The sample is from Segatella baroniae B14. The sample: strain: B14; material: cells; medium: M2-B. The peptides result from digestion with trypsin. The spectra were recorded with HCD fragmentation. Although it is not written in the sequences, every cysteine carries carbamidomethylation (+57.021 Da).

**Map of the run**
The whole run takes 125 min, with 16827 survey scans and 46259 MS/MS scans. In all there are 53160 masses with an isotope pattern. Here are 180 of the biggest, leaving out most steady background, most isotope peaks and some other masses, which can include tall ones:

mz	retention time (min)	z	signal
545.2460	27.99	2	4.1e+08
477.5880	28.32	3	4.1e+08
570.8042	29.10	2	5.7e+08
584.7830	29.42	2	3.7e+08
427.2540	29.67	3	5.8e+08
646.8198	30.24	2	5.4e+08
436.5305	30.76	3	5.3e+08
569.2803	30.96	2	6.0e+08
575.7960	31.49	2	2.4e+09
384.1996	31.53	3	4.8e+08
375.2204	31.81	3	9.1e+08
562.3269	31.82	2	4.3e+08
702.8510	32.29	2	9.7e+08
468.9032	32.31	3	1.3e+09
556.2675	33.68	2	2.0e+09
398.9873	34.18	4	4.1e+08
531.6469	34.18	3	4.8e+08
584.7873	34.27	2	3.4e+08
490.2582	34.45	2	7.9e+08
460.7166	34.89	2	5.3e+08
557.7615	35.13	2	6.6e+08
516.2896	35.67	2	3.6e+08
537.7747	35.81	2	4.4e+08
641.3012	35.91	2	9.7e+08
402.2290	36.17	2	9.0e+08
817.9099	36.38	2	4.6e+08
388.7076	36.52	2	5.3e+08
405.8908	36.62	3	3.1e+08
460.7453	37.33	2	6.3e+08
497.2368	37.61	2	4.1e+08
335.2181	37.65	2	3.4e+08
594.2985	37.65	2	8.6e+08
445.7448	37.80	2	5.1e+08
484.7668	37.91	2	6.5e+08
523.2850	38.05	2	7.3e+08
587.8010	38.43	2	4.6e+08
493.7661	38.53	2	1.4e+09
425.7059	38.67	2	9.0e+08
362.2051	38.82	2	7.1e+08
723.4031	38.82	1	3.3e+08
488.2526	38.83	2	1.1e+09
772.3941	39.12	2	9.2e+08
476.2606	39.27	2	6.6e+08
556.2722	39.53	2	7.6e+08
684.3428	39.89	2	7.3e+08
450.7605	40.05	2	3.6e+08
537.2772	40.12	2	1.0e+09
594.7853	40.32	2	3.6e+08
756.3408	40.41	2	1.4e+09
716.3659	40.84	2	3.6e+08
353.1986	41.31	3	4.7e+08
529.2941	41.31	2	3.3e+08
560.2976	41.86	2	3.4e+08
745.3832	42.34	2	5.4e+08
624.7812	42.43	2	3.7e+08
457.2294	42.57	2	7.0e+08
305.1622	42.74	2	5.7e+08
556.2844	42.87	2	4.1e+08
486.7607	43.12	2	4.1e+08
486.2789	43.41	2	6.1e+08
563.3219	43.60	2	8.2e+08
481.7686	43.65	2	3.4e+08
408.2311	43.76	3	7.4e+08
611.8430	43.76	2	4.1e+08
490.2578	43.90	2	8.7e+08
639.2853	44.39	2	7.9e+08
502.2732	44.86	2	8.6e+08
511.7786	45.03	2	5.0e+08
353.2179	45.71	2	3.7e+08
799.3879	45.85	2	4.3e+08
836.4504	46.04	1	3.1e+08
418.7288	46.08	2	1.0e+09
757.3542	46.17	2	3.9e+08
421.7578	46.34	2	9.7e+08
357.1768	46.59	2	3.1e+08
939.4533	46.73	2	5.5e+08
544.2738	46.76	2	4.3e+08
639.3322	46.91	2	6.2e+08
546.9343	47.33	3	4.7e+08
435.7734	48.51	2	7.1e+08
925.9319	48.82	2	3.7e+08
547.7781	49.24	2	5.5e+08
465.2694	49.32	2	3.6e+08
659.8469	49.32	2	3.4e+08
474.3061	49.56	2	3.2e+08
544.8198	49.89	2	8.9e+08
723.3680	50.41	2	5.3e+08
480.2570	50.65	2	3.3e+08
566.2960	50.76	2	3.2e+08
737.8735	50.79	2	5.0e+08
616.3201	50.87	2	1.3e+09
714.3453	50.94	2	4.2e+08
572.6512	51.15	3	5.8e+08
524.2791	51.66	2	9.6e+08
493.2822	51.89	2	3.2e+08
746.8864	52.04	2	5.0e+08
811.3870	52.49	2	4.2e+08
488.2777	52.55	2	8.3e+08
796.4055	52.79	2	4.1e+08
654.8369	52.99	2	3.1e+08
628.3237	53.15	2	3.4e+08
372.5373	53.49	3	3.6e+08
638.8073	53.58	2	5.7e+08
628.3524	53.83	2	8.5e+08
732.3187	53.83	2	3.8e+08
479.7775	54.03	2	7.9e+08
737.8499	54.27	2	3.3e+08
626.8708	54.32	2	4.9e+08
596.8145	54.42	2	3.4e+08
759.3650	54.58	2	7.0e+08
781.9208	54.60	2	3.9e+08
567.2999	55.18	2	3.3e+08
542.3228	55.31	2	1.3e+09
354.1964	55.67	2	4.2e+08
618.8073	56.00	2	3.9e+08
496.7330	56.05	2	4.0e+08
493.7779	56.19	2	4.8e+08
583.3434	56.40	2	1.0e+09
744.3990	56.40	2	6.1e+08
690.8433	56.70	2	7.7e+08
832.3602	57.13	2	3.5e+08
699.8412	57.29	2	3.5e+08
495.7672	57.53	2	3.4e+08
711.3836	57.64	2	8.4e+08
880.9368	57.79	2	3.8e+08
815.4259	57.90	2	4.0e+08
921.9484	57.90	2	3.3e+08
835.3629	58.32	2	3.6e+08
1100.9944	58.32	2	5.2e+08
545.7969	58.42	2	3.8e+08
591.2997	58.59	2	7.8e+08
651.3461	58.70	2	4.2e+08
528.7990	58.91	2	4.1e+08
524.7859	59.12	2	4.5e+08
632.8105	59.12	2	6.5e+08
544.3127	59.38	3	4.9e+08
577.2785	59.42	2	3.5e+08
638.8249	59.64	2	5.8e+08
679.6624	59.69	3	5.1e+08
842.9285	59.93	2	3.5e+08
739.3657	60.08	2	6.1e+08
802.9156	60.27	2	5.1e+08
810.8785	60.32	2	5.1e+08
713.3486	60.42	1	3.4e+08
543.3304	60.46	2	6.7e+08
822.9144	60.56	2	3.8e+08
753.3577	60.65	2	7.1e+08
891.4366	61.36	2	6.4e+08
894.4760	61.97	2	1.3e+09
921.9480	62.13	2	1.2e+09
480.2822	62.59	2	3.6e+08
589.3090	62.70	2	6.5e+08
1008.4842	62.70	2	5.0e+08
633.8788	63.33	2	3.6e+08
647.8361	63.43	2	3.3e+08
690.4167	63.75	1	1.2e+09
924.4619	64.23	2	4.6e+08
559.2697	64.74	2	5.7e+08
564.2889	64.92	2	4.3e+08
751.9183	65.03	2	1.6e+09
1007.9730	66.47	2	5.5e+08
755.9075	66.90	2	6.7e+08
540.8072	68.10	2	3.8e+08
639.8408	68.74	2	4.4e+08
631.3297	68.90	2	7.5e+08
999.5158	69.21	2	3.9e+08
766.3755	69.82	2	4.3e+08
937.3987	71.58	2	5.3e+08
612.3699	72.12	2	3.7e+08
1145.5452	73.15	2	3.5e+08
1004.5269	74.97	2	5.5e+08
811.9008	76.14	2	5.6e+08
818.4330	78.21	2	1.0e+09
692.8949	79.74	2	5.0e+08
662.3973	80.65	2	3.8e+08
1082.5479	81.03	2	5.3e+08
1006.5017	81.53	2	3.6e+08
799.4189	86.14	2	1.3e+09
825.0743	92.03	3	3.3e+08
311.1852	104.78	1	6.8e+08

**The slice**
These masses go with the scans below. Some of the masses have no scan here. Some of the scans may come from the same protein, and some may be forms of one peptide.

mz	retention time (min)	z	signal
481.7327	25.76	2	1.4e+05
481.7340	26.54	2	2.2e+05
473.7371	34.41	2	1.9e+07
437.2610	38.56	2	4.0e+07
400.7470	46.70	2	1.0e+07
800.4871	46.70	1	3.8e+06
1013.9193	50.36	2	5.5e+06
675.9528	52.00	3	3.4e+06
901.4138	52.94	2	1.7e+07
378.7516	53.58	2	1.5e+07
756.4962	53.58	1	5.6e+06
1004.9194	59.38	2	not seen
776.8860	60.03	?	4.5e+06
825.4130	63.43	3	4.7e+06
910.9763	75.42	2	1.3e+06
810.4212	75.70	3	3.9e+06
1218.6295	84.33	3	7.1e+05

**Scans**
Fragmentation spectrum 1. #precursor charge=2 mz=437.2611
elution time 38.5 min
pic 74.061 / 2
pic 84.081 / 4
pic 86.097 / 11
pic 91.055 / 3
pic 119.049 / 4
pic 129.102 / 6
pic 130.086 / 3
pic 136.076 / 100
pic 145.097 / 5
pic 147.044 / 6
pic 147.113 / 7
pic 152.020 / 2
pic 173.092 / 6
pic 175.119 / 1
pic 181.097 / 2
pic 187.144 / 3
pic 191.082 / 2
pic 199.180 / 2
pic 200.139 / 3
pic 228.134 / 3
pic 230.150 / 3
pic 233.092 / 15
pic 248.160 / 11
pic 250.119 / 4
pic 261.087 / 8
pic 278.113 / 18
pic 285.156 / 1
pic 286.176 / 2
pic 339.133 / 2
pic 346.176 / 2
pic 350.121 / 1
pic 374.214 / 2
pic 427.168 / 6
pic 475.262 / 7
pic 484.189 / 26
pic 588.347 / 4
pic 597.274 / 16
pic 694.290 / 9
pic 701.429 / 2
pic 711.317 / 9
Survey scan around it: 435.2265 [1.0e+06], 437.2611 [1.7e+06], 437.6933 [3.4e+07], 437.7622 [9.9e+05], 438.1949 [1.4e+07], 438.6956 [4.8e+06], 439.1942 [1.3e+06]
Peak assignments: [(175.119, "y1+ +R"), (374.214, "y4+ +GAA"), (475.262, "y5+ +T"), (588.347, "y6+ +I"), (701.429, "y7+ +L"), (173.092, "b2+ +TA"), (286.176, "b3+ +L"), (74.061, "a1+"), (145.097, "a2+"), (86.097, "immonium L/I")]
Peptide call: TALITGAAR, probability 0.90
Source protein: 3-oxoacyl-[acyl-carrier-protein] reductase (fabG, D8DT78, Segatella baroniae)

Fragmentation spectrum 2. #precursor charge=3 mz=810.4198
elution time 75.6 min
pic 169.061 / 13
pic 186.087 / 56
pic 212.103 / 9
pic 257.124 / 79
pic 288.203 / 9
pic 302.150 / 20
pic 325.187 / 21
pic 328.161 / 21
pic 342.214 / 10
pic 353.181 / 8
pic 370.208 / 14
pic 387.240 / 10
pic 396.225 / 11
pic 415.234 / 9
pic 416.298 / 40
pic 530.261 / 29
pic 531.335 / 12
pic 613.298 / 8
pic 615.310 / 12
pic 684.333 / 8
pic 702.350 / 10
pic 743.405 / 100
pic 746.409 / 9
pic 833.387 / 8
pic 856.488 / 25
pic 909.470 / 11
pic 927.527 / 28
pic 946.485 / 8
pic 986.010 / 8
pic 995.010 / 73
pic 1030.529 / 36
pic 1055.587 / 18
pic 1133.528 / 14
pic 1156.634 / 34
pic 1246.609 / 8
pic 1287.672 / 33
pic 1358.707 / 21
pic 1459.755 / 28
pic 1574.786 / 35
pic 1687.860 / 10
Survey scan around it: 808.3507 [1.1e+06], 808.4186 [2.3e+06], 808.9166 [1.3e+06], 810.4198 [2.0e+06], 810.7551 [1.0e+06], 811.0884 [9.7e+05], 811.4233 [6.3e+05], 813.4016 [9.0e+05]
Peak assignments: [(416.298, "y3+ +IRK"), (743.405, "y6+ +PDD"), (856.488, "y7+ +L"), (927.527, "y8+ +A"), (1055.587, "y9+ +Q"), (1156.634, "y10+ +T"), (1287.672, "y11+ +M"), (1358.707, "y12+ +A"), (1459.755, "y13+ +T"), (1574.786, "y14+ +D"), (1687.860, "y15+ +I"), (946.485, "y17++ +GF"), (995.010, "y18++ +P"), (1030.529, "y19++ +A"), (186.087, "b2+ +AN"), (257.124, "b3+ +A"), (370.208, "b4+ +I"), (986.010, "y18-H2O++"), (169.061, "b2-NH3+"), (353.181, "b4-NH3+"), (342.214, "a4+"), (302.150, "internal PGF"), (415.234, "internal PGFI"), (530.261, "internal PGFID")]
Peptide call: ANAIAPGFIDTAMTQALPDDIRK, probability 0.99
Source protein: 3-oxoacyl-[acyl-carrier-protein] reductase (fabG, D8DT78, Segatella baroniae)

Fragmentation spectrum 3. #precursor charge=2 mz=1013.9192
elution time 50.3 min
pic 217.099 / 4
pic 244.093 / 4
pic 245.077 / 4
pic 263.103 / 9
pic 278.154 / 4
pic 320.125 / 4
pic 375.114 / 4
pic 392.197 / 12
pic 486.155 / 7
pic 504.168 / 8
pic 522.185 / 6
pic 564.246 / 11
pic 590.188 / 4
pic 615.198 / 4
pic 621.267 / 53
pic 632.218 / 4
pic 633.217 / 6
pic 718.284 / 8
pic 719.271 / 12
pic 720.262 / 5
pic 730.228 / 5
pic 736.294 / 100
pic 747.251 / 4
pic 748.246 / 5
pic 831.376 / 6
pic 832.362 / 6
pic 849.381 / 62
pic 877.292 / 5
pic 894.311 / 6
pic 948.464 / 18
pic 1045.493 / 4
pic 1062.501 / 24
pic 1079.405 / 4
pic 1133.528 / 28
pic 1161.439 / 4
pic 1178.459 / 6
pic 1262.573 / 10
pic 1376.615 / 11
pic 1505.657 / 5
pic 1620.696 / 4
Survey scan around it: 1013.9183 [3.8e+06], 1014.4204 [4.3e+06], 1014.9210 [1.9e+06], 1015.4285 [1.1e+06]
Peak assignments: [(278.154, "y2+ +MK"), (392.197, "y3+ +N"), (564.246, "y5+ +GD"), (621.267, "y6+ +G"), (736.294, "y7+ +N[+0.9840]"), (849.381, "y8+ +L"), (1133.528, "y11+ +ANV"), (1262.573, "y12+ +E"), (1376.615, "y13+ +N"), (1505.657, "y14+ +E"), (1620.696, "y15+ +D"), (263.103, "b2+ +FD"), (320.125, "b3+ +G"), (522.185, "b5+ +SD"), (894.311, "b8+ +ENE"), (1178.459, "b11+ +ANV"), (718.284, "y7-H2O+"), (719.271, "y7-NH3+"), (831.376, "y8-H2O+"), (633.217, "b6-H2O+"), (748.246, "b7-NH3+"), (877.292, "b8-NH3+"), (1161.439, "b11-NH3+"), (244.093, "internal EN"), (245.077, "internal DE"), (375.114, "internal DGSD")]
Peptide call: FDGSDENEANVLN[+0.9840]GGDNMK, probability 0.99
Source protein: Uncharacterized protein (PBR_0282, D8DV03, Segatella baroniae)

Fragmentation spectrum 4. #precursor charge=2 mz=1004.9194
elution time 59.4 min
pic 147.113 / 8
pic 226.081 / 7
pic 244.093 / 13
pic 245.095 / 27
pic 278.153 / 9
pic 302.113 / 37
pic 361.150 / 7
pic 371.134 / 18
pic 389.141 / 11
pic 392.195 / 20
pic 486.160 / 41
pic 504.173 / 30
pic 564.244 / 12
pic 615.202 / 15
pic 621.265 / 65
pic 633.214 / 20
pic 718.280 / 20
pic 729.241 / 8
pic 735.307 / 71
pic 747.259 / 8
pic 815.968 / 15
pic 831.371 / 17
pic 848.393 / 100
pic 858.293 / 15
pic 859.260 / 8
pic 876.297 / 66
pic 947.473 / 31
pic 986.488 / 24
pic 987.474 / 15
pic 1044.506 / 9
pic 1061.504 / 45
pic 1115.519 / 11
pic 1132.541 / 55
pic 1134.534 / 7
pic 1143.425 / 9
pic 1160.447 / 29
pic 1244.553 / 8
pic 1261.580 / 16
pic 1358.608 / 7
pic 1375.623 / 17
Peak assignments: [(147.113, "y1+ +K"), (278.153, "y2+ +M"), (392.195, "y3+ +N"), (564.244, "y5+ +GD"), (621.265, "y6+ +G"), (735.307, "y7+ +N"), (848.393, "y8+ +L"), (1061.504, "y10+ +NV"), (1132.541, "y11+ +A"), (1261.580, "y12+ +E"), (1358.608, "y13+ +N[-17.0265]"), (718.280, "y7-NH3+"), (831.371, "y8-NH3+"), (1115.519, "y11-NH3+"), (1244.553, "y12-NH3+"), (245.095, "b2-H2O+"), (302.113, "b3-H2O+"), (389.141, "b4-H2O+"), (504.173, "b5-H2O+"), (633.214, "b6-H2O+"), (1143.425, "b11-H2O+")]
Peptide call: FDGSDEN[-17.0265]EANVLNGGDNMK, probability 0.35
Source protein: Uncharacterized protein (PBR_0282, D8DV03, Segatella baroniae), if the peptide is right

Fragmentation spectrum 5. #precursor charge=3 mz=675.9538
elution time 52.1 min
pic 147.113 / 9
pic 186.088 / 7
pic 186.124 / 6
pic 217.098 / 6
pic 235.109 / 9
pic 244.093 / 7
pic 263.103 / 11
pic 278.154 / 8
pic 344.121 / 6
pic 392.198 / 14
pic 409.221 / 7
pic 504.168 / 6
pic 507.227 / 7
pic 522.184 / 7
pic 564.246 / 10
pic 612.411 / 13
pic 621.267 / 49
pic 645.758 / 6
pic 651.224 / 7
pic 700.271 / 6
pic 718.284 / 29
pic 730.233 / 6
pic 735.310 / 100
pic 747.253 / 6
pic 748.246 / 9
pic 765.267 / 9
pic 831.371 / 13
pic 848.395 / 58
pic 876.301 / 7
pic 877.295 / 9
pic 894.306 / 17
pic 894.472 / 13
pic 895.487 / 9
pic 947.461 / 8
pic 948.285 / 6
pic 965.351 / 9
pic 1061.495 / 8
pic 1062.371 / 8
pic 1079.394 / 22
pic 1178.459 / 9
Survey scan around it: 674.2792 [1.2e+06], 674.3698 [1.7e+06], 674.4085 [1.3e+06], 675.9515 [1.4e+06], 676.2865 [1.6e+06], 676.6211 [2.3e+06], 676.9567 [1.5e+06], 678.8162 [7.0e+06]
Against scan 3, the neutral mass is about 0.98 Da lighter. The peaks in common include scan 3's b2+, b5+, b8+, b11+, y2+, y3+, y5+ and y6+. Shifted by that mass: that scan's y7+ to 735.310, y8+ to 848.395.
Peak assignments: [(147.113, "y1+ +K"), (278.154, "y2+ +M"), (392.198, "y3+ +N"), (507.227, "y4+ +D"), (564.246, "y5+ +G"), (621.267, "y6+ +G"), (735.310, "y7+ +N"), (848.395, "y8+ +L"), (947.461, "y9+ +V"), (1061.495, "y10+ +N"), (263.103, "b2+ +FD"), (522.184, "b5+ +GSD"), (651.224, "b6+ +E"), (765.267, "b7+ +N"), (894.306, "b8+ +E"), (965.351, "b9+ +A"), (1079.394, "b10+ +N"), (1178.459, "b11+ +V"), (718.284, "y7-NH3+"), (831.371, "y8-NH3+"), (504.168, "b5-H2O+"), (747.253, "b7-H2O+"), (748.246, "b7-NH3+"), (876.301, "b8-H2O+"), (877.295, "b8-NH3+"), (1062.371, "b10-NH3+"), (235.109, "a2+"), (186.088, "internal AN"), (244.093, "internal EN"), (344.121, "internal NGGD")]
Peptide call: FDGSDENEANVLNGGDNMK, probability 0.99
Source protein: Uncharacterized protein (PBR_0282, D8DV03, Segatella baroniae)

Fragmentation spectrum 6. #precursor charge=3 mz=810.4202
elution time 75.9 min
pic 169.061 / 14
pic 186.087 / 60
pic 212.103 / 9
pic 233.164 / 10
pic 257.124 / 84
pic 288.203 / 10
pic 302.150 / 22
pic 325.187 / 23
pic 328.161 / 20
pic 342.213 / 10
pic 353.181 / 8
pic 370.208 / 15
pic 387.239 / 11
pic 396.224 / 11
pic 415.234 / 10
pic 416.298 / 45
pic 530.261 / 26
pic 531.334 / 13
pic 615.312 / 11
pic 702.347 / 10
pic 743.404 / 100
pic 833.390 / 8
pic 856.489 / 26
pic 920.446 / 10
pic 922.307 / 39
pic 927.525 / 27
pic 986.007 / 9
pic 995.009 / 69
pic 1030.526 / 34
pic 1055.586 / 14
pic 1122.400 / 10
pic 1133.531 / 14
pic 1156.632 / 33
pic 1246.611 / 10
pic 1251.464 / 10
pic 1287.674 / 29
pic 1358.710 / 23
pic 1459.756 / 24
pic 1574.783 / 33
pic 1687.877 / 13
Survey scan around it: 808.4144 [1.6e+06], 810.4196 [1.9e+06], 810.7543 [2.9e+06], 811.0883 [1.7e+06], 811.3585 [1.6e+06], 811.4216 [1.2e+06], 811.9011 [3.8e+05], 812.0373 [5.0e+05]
The same precursor as scan 2 and at about the same time. Shared peaks include that scan's y10+, y11+, y12+, y13+, y14+, y15+, y18++ and y19++.
Peak assignments: [(416.298, "y3+ +IRK"), (743.404, "y6+ +PDD"), (856.489, "y7+ +L"), (927.525, "y8+ +A"), (1055.586, "y9+ +Q"), (1156.632, "y10+ +T"), (1287.674, "y11+ +M"), (1358.710, "y12+ +A"), (1459.756, "y13+ +T"), (1574.783, "y14+ +D"), (1687.877, "y15+ +I"), (995.009, "y18++ +PGF"), (1030.526, "y19++ +A"), (186.087, "b2+ +AN"), (257.124, "b3+ +A"), (370.208, "b4+ +I"), (986.007, "y18-H2O++"), (169.061, "b2-NH3+"), (353.181, "b4-NH3+"), (342.213, "a4+"), (302.150, "internal PGF"), (415.234, "internal PGFI"), (530.261, "internal PGFID")]
Peptide call: ANAIAPGFIDTAMTQALPDDIRK, probability 0.99
Source protein: 3-oxoacyl-[acyl-carrier-protein] reductase (fabG, D8DT78, Segatella baroniae)

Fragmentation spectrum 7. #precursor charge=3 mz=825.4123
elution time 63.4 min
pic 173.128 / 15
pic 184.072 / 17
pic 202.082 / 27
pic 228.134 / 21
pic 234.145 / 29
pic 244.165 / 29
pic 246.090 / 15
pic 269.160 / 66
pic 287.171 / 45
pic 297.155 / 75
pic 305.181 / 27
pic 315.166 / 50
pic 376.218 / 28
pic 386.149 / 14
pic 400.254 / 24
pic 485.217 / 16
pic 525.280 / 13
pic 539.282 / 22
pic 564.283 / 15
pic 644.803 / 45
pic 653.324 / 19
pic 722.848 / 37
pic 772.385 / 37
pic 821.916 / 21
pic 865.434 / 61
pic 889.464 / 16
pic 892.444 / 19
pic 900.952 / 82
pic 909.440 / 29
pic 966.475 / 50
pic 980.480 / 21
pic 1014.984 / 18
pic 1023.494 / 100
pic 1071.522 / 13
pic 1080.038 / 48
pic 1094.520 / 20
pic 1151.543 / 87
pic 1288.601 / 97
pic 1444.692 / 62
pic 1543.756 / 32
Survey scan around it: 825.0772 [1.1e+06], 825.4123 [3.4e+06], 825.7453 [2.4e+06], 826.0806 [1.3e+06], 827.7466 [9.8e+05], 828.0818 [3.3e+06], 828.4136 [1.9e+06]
Peak assignments: [(234.145, "y2+ +SK"), (305.181, "y3+ +A"), (376.218, "y4+ +A"), (539.282, "y5+ +Y"), (653.324, "y6+ +N"), (909.440, "y9+ +GQA"), (980.480, "y10+ +A"), (1094.520, "y11+ +N"), (1151.543, "y12+ +G"), (1288.601, "y13+ +H"), (644.803, "y13++"), (1444.692, "y15+ +GV"), (722.848, "y15++"), (1543.756, "y16+ +V"), (772.385, "y16++"), (821.916, "y17++ +V"), (865.434, "y18++ +S"), (900.952, "y19++ +A"), (966.475, "y20++ +M"), (1023.494, "y21++ +N"), (1080.038, "y22++ +I"), (202.082, "b3+ +GGS"), (315.166, "b4+ +I"), (287.171, "y3-H2O+"), (892.444, "y19-NH3++"), (1014.984, "y21-NH3++"), (1071.522, "y22-NH3++"), (184.072, "b3-H2O+"), (297.155, "b4-H2O+"), (228.134, "internal IN"), (246.090, "internal NM")]
Peptide call: GGSIINMASVVGVHGNAGQANYAASK at M+1, probability 0.99
Source protein: 3-oxoacyl-[acyl-carrier-protein] reductase (fabG, D8DT78, Segatella baroniae)

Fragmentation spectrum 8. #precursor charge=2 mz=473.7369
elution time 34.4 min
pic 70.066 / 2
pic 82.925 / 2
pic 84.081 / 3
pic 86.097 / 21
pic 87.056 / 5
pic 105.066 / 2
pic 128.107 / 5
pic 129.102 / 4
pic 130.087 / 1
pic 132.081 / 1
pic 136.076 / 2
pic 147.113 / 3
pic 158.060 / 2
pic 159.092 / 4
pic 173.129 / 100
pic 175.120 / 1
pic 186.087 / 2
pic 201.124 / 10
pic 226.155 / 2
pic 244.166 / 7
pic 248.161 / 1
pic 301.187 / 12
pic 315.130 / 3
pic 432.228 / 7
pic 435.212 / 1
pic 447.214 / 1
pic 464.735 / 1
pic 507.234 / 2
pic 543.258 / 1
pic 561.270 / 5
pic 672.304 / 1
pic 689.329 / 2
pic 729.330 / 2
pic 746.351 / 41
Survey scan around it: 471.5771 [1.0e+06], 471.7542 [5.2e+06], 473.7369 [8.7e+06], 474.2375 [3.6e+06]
Peak assignments: [(147.113, "y1+ +K"), (244.166, "y2+ +P"), (301.187, "y3+ +G"), (432.228, "y4+ +M"), (561.270, "y5+ +E"), (689.329, "y6+ +Q"), (746.351, "y7+ +G"), (201.124, "b2+ +SI"), (129.102, "y1-H2O+"), (130.087, "y1-NH3+"), (226.155, "y2-H2O+"), (543.258, "y5-H2O+"), (672.304, "y6-NH3+"), (729.330, "y7-NH3+"), (173.129, "a2+"), (464.735, "prec-H2O++"), (186.087, "internal GQ"), (315.130, "internal GQE"), (70.066, "immonium P"), (84.081, "immonium K-NH3"), (86.097, "immonium L/I")]
Peptide call: SIGQEMGPK, probability 0.99
Source protein: 3-oxoacyl-[acyl-carrier-protein] reductase (fabG, D8DT78, Segatella baroniae)

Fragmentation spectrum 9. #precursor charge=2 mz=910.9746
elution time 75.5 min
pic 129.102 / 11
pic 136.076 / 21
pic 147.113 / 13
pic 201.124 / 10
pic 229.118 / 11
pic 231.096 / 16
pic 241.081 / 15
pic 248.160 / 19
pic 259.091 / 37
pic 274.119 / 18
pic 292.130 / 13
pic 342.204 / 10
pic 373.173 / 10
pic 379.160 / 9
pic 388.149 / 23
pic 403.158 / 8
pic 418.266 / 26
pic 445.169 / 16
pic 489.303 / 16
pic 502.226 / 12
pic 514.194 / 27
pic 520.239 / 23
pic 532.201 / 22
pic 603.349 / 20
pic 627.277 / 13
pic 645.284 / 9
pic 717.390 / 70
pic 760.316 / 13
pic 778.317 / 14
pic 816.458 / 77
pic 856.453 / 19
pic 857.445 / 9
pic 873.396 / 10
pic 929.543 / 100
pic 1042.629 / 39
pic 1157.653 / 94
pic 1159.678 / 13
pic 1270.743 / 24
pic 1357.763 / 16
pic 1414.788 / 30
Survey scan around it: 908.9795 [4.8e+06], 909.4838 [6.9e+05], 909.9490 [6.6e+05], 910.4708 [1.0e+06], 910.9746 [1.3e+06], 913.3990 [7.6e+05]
Peak assignments: [(147.113, "y1+ +K"), (248.160, "y2+ +T"), (418.266, "y4+ +GI"), (489.303, "y5+ +A"), (603.349, "y6+ +N"), (717.390, "y7+ +N"), (816.458, "y8+ +V"), (929.543, "y9+ +L"), (1042.629, "y10+ +I"), (1157.653, "y11+ +D"), (1270.743, "y12+ +I"), (1357.763, "y13+ +S"), (1414.788, "y14+ +G"), (259.091, "b2+ +EE"), (129.102, "y1-H2O+"), (241.081, "b2-H2O+"), (388.149, "b3-H2O+"), (445.169, "b4-H2O+"), (532.201, "b5-H2O+"), (645.284, "b6-H2O+"), (760.316, "b7-H2O+"), (873.396, "b8-H2O+"), (231.096, "a2+"), (201.124, "internal SI"), (229.118, "internal ID"), (274.119, "internal FGS-H2O"), (292.130, "internal FGS"), (342.204, "internal IDI"), (373.173, "internal GSID")]
Peptide call: EEFGSIDILVNNAGITK at M+1, probability 0.99
Source protein: 3-oxoacyl-[acyl-carrier-protein] reductase (fabG, D8DT78, Segatella baroniae)

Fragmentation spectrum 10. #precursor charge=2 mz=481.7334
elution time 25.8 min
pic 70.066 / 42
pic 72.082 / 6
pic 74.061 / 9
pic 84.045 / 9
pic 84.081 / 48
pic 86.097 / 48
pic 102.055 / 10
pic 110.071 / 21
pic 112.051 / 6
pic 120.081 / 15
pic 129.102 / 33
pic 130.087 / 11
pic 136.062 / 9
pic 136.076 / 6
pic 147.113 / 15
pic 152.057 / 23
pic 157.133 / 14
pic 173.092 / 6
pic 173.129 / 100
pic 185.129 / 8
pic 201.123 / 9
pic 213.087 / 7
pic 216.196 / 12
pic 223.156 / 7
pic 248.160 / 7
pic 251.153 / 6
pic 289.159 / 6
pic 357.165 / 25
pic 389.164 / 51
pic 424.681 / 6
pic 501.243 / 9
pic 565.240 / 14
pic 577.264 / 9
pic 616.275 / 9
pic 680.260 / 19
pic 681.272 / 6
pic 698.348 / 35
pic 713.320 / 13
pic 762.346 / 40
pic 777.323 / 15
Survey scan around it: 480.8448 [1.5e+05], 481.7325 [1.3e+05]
Compared with scan 8, this peptide measures about 15.99 Da heavier. The peaks in common include scan 8's b2+ and y1+. Moved by the same mass: scan 8's y5+ to 577.264, y7+ to 762.346.
Peak assignments: [(147.113, "y1+ +K"), (577.264, "y5+"), (762.346, "y7+ +GQ"), (201.123, "b2+ +SI"), (129.102, "y1-H2O+"), (130.087, "y1-NH3+"), (698.348, "y7-CH4SO+"), (173.129, "a2+"), (70.066, "immonium P"), (84.045, "immonium E-H2O"), (84.081, "immonium K-NH3"), (86.097, "immonium L/I"), (102.055, "immonium E")]
Peptide call: SIGQEM[+15.9949]GPK, probability 0.90
Source protein: 3-oxoacyl-[acyl-carrier-protein] reductase (fabG, D8DT78, Segatella baroniae)

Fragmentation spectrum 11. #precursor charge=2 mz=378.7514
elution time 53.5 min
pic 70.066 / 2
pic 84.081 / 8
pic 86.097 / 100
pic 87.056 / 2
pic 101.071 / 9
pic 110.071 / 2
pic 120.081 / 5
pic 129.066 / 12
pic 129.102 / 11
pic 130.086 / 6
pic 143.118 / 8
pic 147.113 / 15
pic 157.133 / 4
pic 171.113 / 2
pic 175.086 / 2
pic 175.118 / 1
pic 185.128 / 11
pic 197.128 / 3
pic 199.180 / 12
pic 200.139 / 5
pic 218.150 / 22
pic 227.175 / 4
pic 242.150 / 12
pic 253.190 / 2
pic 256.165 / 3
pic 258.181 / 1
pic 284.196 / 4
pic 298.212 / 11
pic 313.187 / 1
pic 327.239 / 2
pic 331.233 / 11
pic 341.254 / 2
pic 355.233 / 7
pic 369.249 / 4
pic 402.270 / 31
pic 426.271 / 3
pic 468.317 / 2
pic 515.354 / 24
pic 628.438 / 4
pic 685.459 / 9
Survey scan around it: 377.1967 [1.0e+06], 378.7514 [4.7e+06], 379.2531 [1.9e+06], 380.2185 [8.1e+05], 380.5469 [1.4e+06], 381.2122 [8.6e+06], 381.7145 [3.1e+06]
Peak assignments: [(147.113, "y1+ +K"), (218.150, "y2+ +A"), (331.233, "y3+ +L"), (402.270, "y4+ +A"), (515.354, "y5+ +I"), (258.181, "y5++"), (628.438, "y6+ +L"), (685.459, "y7+ +G"), (129.066, "b2+ +AG"), (242.150, "b3+ +L"), (355.233, "b4+ +I"), (426.271, "b5+ +A"), (129.102, "y1-H2O+"), (130.086, "y1-NH3+"), (200.139, "y2-H2O+"), (101.071, "a2+"), (327.239, "a4+"), (143.118, "internal GL-CO"), (157.133, "internal IA-CO"), (171.113, "internal GL"), (185.128, "internal IA"), (199.180, "internal LI-CO"), (227.175, "internal LI"), (256.165, "internal ALA"), (284.196, "internal GLI"), (298.212, "internal LIA"), (369.249, "internal IALA"), (84.081, "immonium K-NH3"), (86.097, "immonium L/I")]
Peptide call: AGLIALAK, probability 0.99
Source protein: 3-oxoacyl-[acyl-carrier-protein] reductase (fabG, D8DT78, Segatella baroniae)

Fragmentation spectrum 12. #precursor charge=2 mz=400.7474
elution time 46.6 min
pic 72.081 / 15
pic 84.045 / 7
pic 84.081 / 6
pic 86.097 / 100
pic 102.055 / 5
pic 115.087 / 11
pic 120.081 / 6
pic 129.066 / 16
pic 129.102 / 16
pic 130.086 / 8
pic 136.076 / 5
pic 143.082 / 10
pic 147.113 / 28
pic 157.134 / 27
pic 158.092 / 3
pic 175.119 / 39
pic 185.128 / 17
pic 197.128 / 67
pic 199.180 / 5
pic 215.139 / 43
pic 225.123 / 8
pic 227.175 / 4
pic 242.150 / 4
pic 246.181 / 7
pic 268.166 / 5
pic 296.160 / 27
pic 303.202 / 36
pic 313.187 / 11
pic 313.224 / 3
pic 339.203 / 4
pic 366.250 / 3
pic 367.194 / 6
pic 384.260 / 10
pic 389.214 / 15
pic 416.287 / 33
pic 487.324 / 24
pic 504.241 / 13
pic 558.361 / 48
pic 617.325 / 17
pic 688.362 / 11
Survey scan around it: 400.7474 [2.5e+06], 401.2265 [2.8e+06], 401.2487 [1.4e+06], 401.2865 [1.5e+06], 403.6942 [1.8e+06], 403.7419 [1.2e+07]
Peak assignments: [(147.113, "y1+ +K"), (246.181, "y2+ +V"), (303.202, "y3+ +G"), (416.287, "y4+ +L"), (487.324, "y5+ +A"), (558.361, "y6+ +A"), (129.102, "y1-H2O+"), (130.086, "y1-NH3+"), (225.123, "b2-H2O+"), (296.160, "b3-H2O+"), (367.194, "b4-H2O+"), (102.055, "a1+"), (215.139, "a2+"), (115.087, "internal AA-CO"), (143.082, "internal AA"), (242.150, "internal ALG"), (313.187, "internal AALG"), (72.081, "immonium V"), (84.045, "immonium E-H2O"), (84.081, "immonium K-NH3"), (86.097, "immonium L/I")]
Peptide call: EIAALGVK, probability 0.99
Source protein: 3-oxoacyl-[acyl-carrier-protein] reductase (fabG, D8DT78, Segatella baroniae)
Another precursor seems to contribute: LALDVDR, charge 2, m/z 401.23; its peaks: y1+ 175.119, b2+ 185.128, y3+ 389.214, y4+ 504.241, y5+ 617.325, y6+ 688.362

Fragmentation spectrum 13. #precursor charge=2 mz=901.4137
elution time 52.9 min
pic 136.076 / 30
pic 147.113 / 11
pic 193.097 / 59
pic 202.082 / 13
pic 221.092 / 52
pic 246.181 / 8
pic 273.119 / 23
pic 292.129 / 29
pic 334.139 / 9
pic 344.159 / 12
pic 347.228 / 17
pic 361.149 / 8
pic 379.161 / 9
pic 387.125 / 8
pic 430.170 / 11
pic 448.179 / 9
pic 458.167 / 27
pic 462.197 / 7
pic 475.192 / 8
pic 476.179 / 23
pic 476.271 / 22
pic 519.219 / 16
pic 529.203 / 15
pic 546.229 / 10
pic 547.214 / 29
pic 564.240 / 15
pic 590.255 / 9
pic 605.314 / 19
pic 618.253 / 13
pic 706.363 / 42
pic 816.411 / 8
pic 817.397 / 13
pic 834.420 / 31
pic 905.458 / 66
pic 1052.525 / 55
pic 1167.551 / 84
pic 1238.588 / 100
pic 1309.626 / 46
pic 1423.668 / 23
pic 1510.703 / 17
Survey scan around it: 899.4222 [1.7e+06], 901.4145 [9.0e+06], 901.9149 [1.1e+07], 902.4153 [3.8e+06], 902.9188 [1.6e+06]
Peak assignments: [(147.113, "y1+ +K"), (246.181, "y2+ +V"), (347.228, "y3+ +T"), (476.271, "y4+ +E"), (605.314, "y5+ +E"), (706.363, "y6+ +T"), (834.420, "y7+ +Q"), (905.458, "y8+ +A"), (1052.525, "y9+ +F"), (1167.551, "y10+ +D"), (1238.588, "y11+ +A"), (1309.626, "y12+ +A"), (1423.668, "y13+ +N"), (1510.703, "y14+ +S"), (221.092, "b2+ +GY"), (292.129, "b3+ +A"), (379.161, "b4+ +S"), (564.240, "b6+ +NA"), (816.411, "y7-H2O+"), (817.397, "y7-NH3+"), (361.149, "b4-H2O+"), (475.192, "b5-H2O+"), (476.179, "b5-NH3+"), (546.229, "b6-H2O+"), (547.214, "b6-NH3+"), (618.253, "b7-NH3+"), (193.097, "a2+"), (202.082, "internal SN"), (273.119, "internal ASN"), (334.139, "internal ADF"), (344.159, "internal ASNA"), (462.197, "internal DFAQ"), (136.076, "immonium Y")]
Peptide call: GYASNAADFAQTEETVK, probability 0.99
Source protein: 3-oxoacyl-[acyl-carrier-protein] reductase (fabG, D8DT78, Segatella baroniae)

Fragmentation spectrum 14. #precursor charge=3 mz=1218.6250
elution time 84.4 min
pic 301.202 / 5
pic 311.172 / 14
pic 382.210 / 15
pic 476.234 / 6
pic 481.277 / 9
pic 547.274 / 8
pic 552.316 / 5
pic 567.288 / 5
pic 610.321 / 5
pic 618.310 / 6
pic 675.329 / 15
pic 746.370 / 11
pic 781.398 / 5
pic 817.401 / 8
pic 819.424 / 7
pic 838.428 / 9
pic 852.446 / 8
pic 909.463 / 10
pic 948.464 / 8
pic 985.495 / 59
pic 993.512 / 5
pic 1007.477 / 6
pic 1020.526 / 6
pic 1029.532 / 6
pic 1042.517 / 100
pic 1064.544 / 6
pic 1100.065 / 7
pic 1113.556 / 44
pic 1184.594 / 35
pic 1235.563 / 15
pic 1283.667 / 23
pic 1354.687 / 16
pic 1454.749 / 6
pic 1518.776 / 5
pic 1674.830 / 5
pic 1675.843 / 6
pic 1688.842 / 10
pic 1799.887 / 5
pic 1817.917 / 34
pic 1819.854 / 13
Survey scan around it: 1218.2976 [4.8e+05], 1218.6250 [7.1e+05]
Peak assignments: -
Peptide call: unidentified

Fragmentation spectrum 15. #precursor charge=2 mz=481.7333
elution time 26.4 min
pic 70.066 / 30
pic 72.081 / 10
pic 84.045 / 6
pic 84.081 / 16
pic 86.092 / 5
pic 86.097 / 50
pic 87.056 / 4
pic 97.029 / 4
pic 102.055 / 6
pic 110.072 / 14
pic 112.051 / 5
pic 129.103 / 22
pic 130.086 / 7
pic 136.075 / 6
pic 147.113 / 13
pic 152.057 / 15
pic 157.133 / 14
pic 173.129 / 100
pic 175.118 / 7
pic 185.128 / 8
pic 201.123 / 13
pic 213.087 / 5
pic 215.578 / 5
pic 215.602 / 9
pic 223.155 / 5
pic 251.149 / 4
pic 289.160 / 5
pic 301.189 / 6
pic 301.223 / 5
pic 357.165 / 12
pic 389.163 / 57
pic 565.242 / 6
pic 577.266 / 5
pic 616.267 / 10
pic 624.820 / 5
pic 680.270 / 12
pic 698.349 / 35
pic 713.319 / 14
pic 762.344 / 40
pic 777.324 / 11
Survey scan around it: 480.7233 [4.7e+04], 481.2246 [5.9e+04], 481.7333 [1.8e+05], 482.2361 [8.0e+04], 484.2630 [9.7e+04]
Same precursor as scan 10. The peaks in common include that scan's b2+, y1+, y5+ and y7+.
Peak assignments: [(147.113, "y1+ +K"), (301.189, "y3+ +GP"), (577.266, "y5+ +EM[+15.9949]"), (762.344, "y7+ +GQ"), (201.123, "b2+ +SI"), (129.103, "y1-H2O+"), (130.086, "y1-NH3+"), (698.349, "y7-CH4SO+"), (173.129, "a2+"), (70.066, "immonium P"), (84.045, "immonium E-H2O"), (84.081, "immonium K-NH3"), (86.097, "immonium L/I"), (102.055, "immonium E")]
Peptide call: SIGQEM[+15.9949]GPK, probability 0.98
Source protein: 3-oxoacyl-[acyl-carrier-protein] reductase (fabG, D8DT78, Segatella baroniae)

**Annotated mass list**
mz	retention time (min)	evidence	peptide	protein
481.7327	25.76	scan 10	SIGQEM[+15.9949]GPK	fabG
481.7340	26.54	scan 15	SIGQEM[+15.9949]GPK	fabG
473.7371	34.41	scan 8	SIGQEMGPK	fabG
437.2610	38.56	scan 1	TALITGAAR	fabG
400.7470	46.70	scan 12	EIAALGVK	fabG
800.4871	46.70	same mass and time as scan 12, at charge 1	EIAALGVK	fabG
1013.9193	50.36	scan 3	FDGSDENEANVLN[+0.9840]GGDNMK	Uncharacterized protein (D8DV03)
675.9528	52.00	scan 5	FDGSDENEANVLNGGDNMK	Uncharacterized protein (D8DV03)
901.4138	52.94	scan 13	GYASNAADFAQTEETVK	fabG
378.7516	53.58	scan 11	AGLIALAK	fabG
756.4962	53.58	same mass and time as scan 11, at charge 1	AGLIALAK	fabG
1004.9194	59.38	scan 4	FDGSDEN[-17.0265]EANVLNGGDNMK (only a guess)	Uncharacterized protein (D8DV03), if the peptide is right
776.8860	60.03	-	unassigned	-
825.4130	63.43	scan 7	GGSIINMASVVGVHGNAGQANYAASK at M+1	fabG
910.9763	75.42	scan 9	EEFGSIDILVNNAGITK at M+1	fabG
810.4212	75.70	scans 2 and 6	ANAIAPGFIDTAMTQALPDDIRK	fabG
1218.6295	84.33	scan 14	unassigned	-

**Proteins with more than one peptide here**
- Scans 1, 2, 6, 7, 8, 9, 10, 11, 12, 13 and 15: 8 peptides of 3-oxoacyl-[acyl-carrier-protein] reductase (fabG, D8DT78, Segatella baroniae). These scans cover residues 8-16, 52-59, 62-78, 82-98, 137-179 and 183-205 of its 250 residues.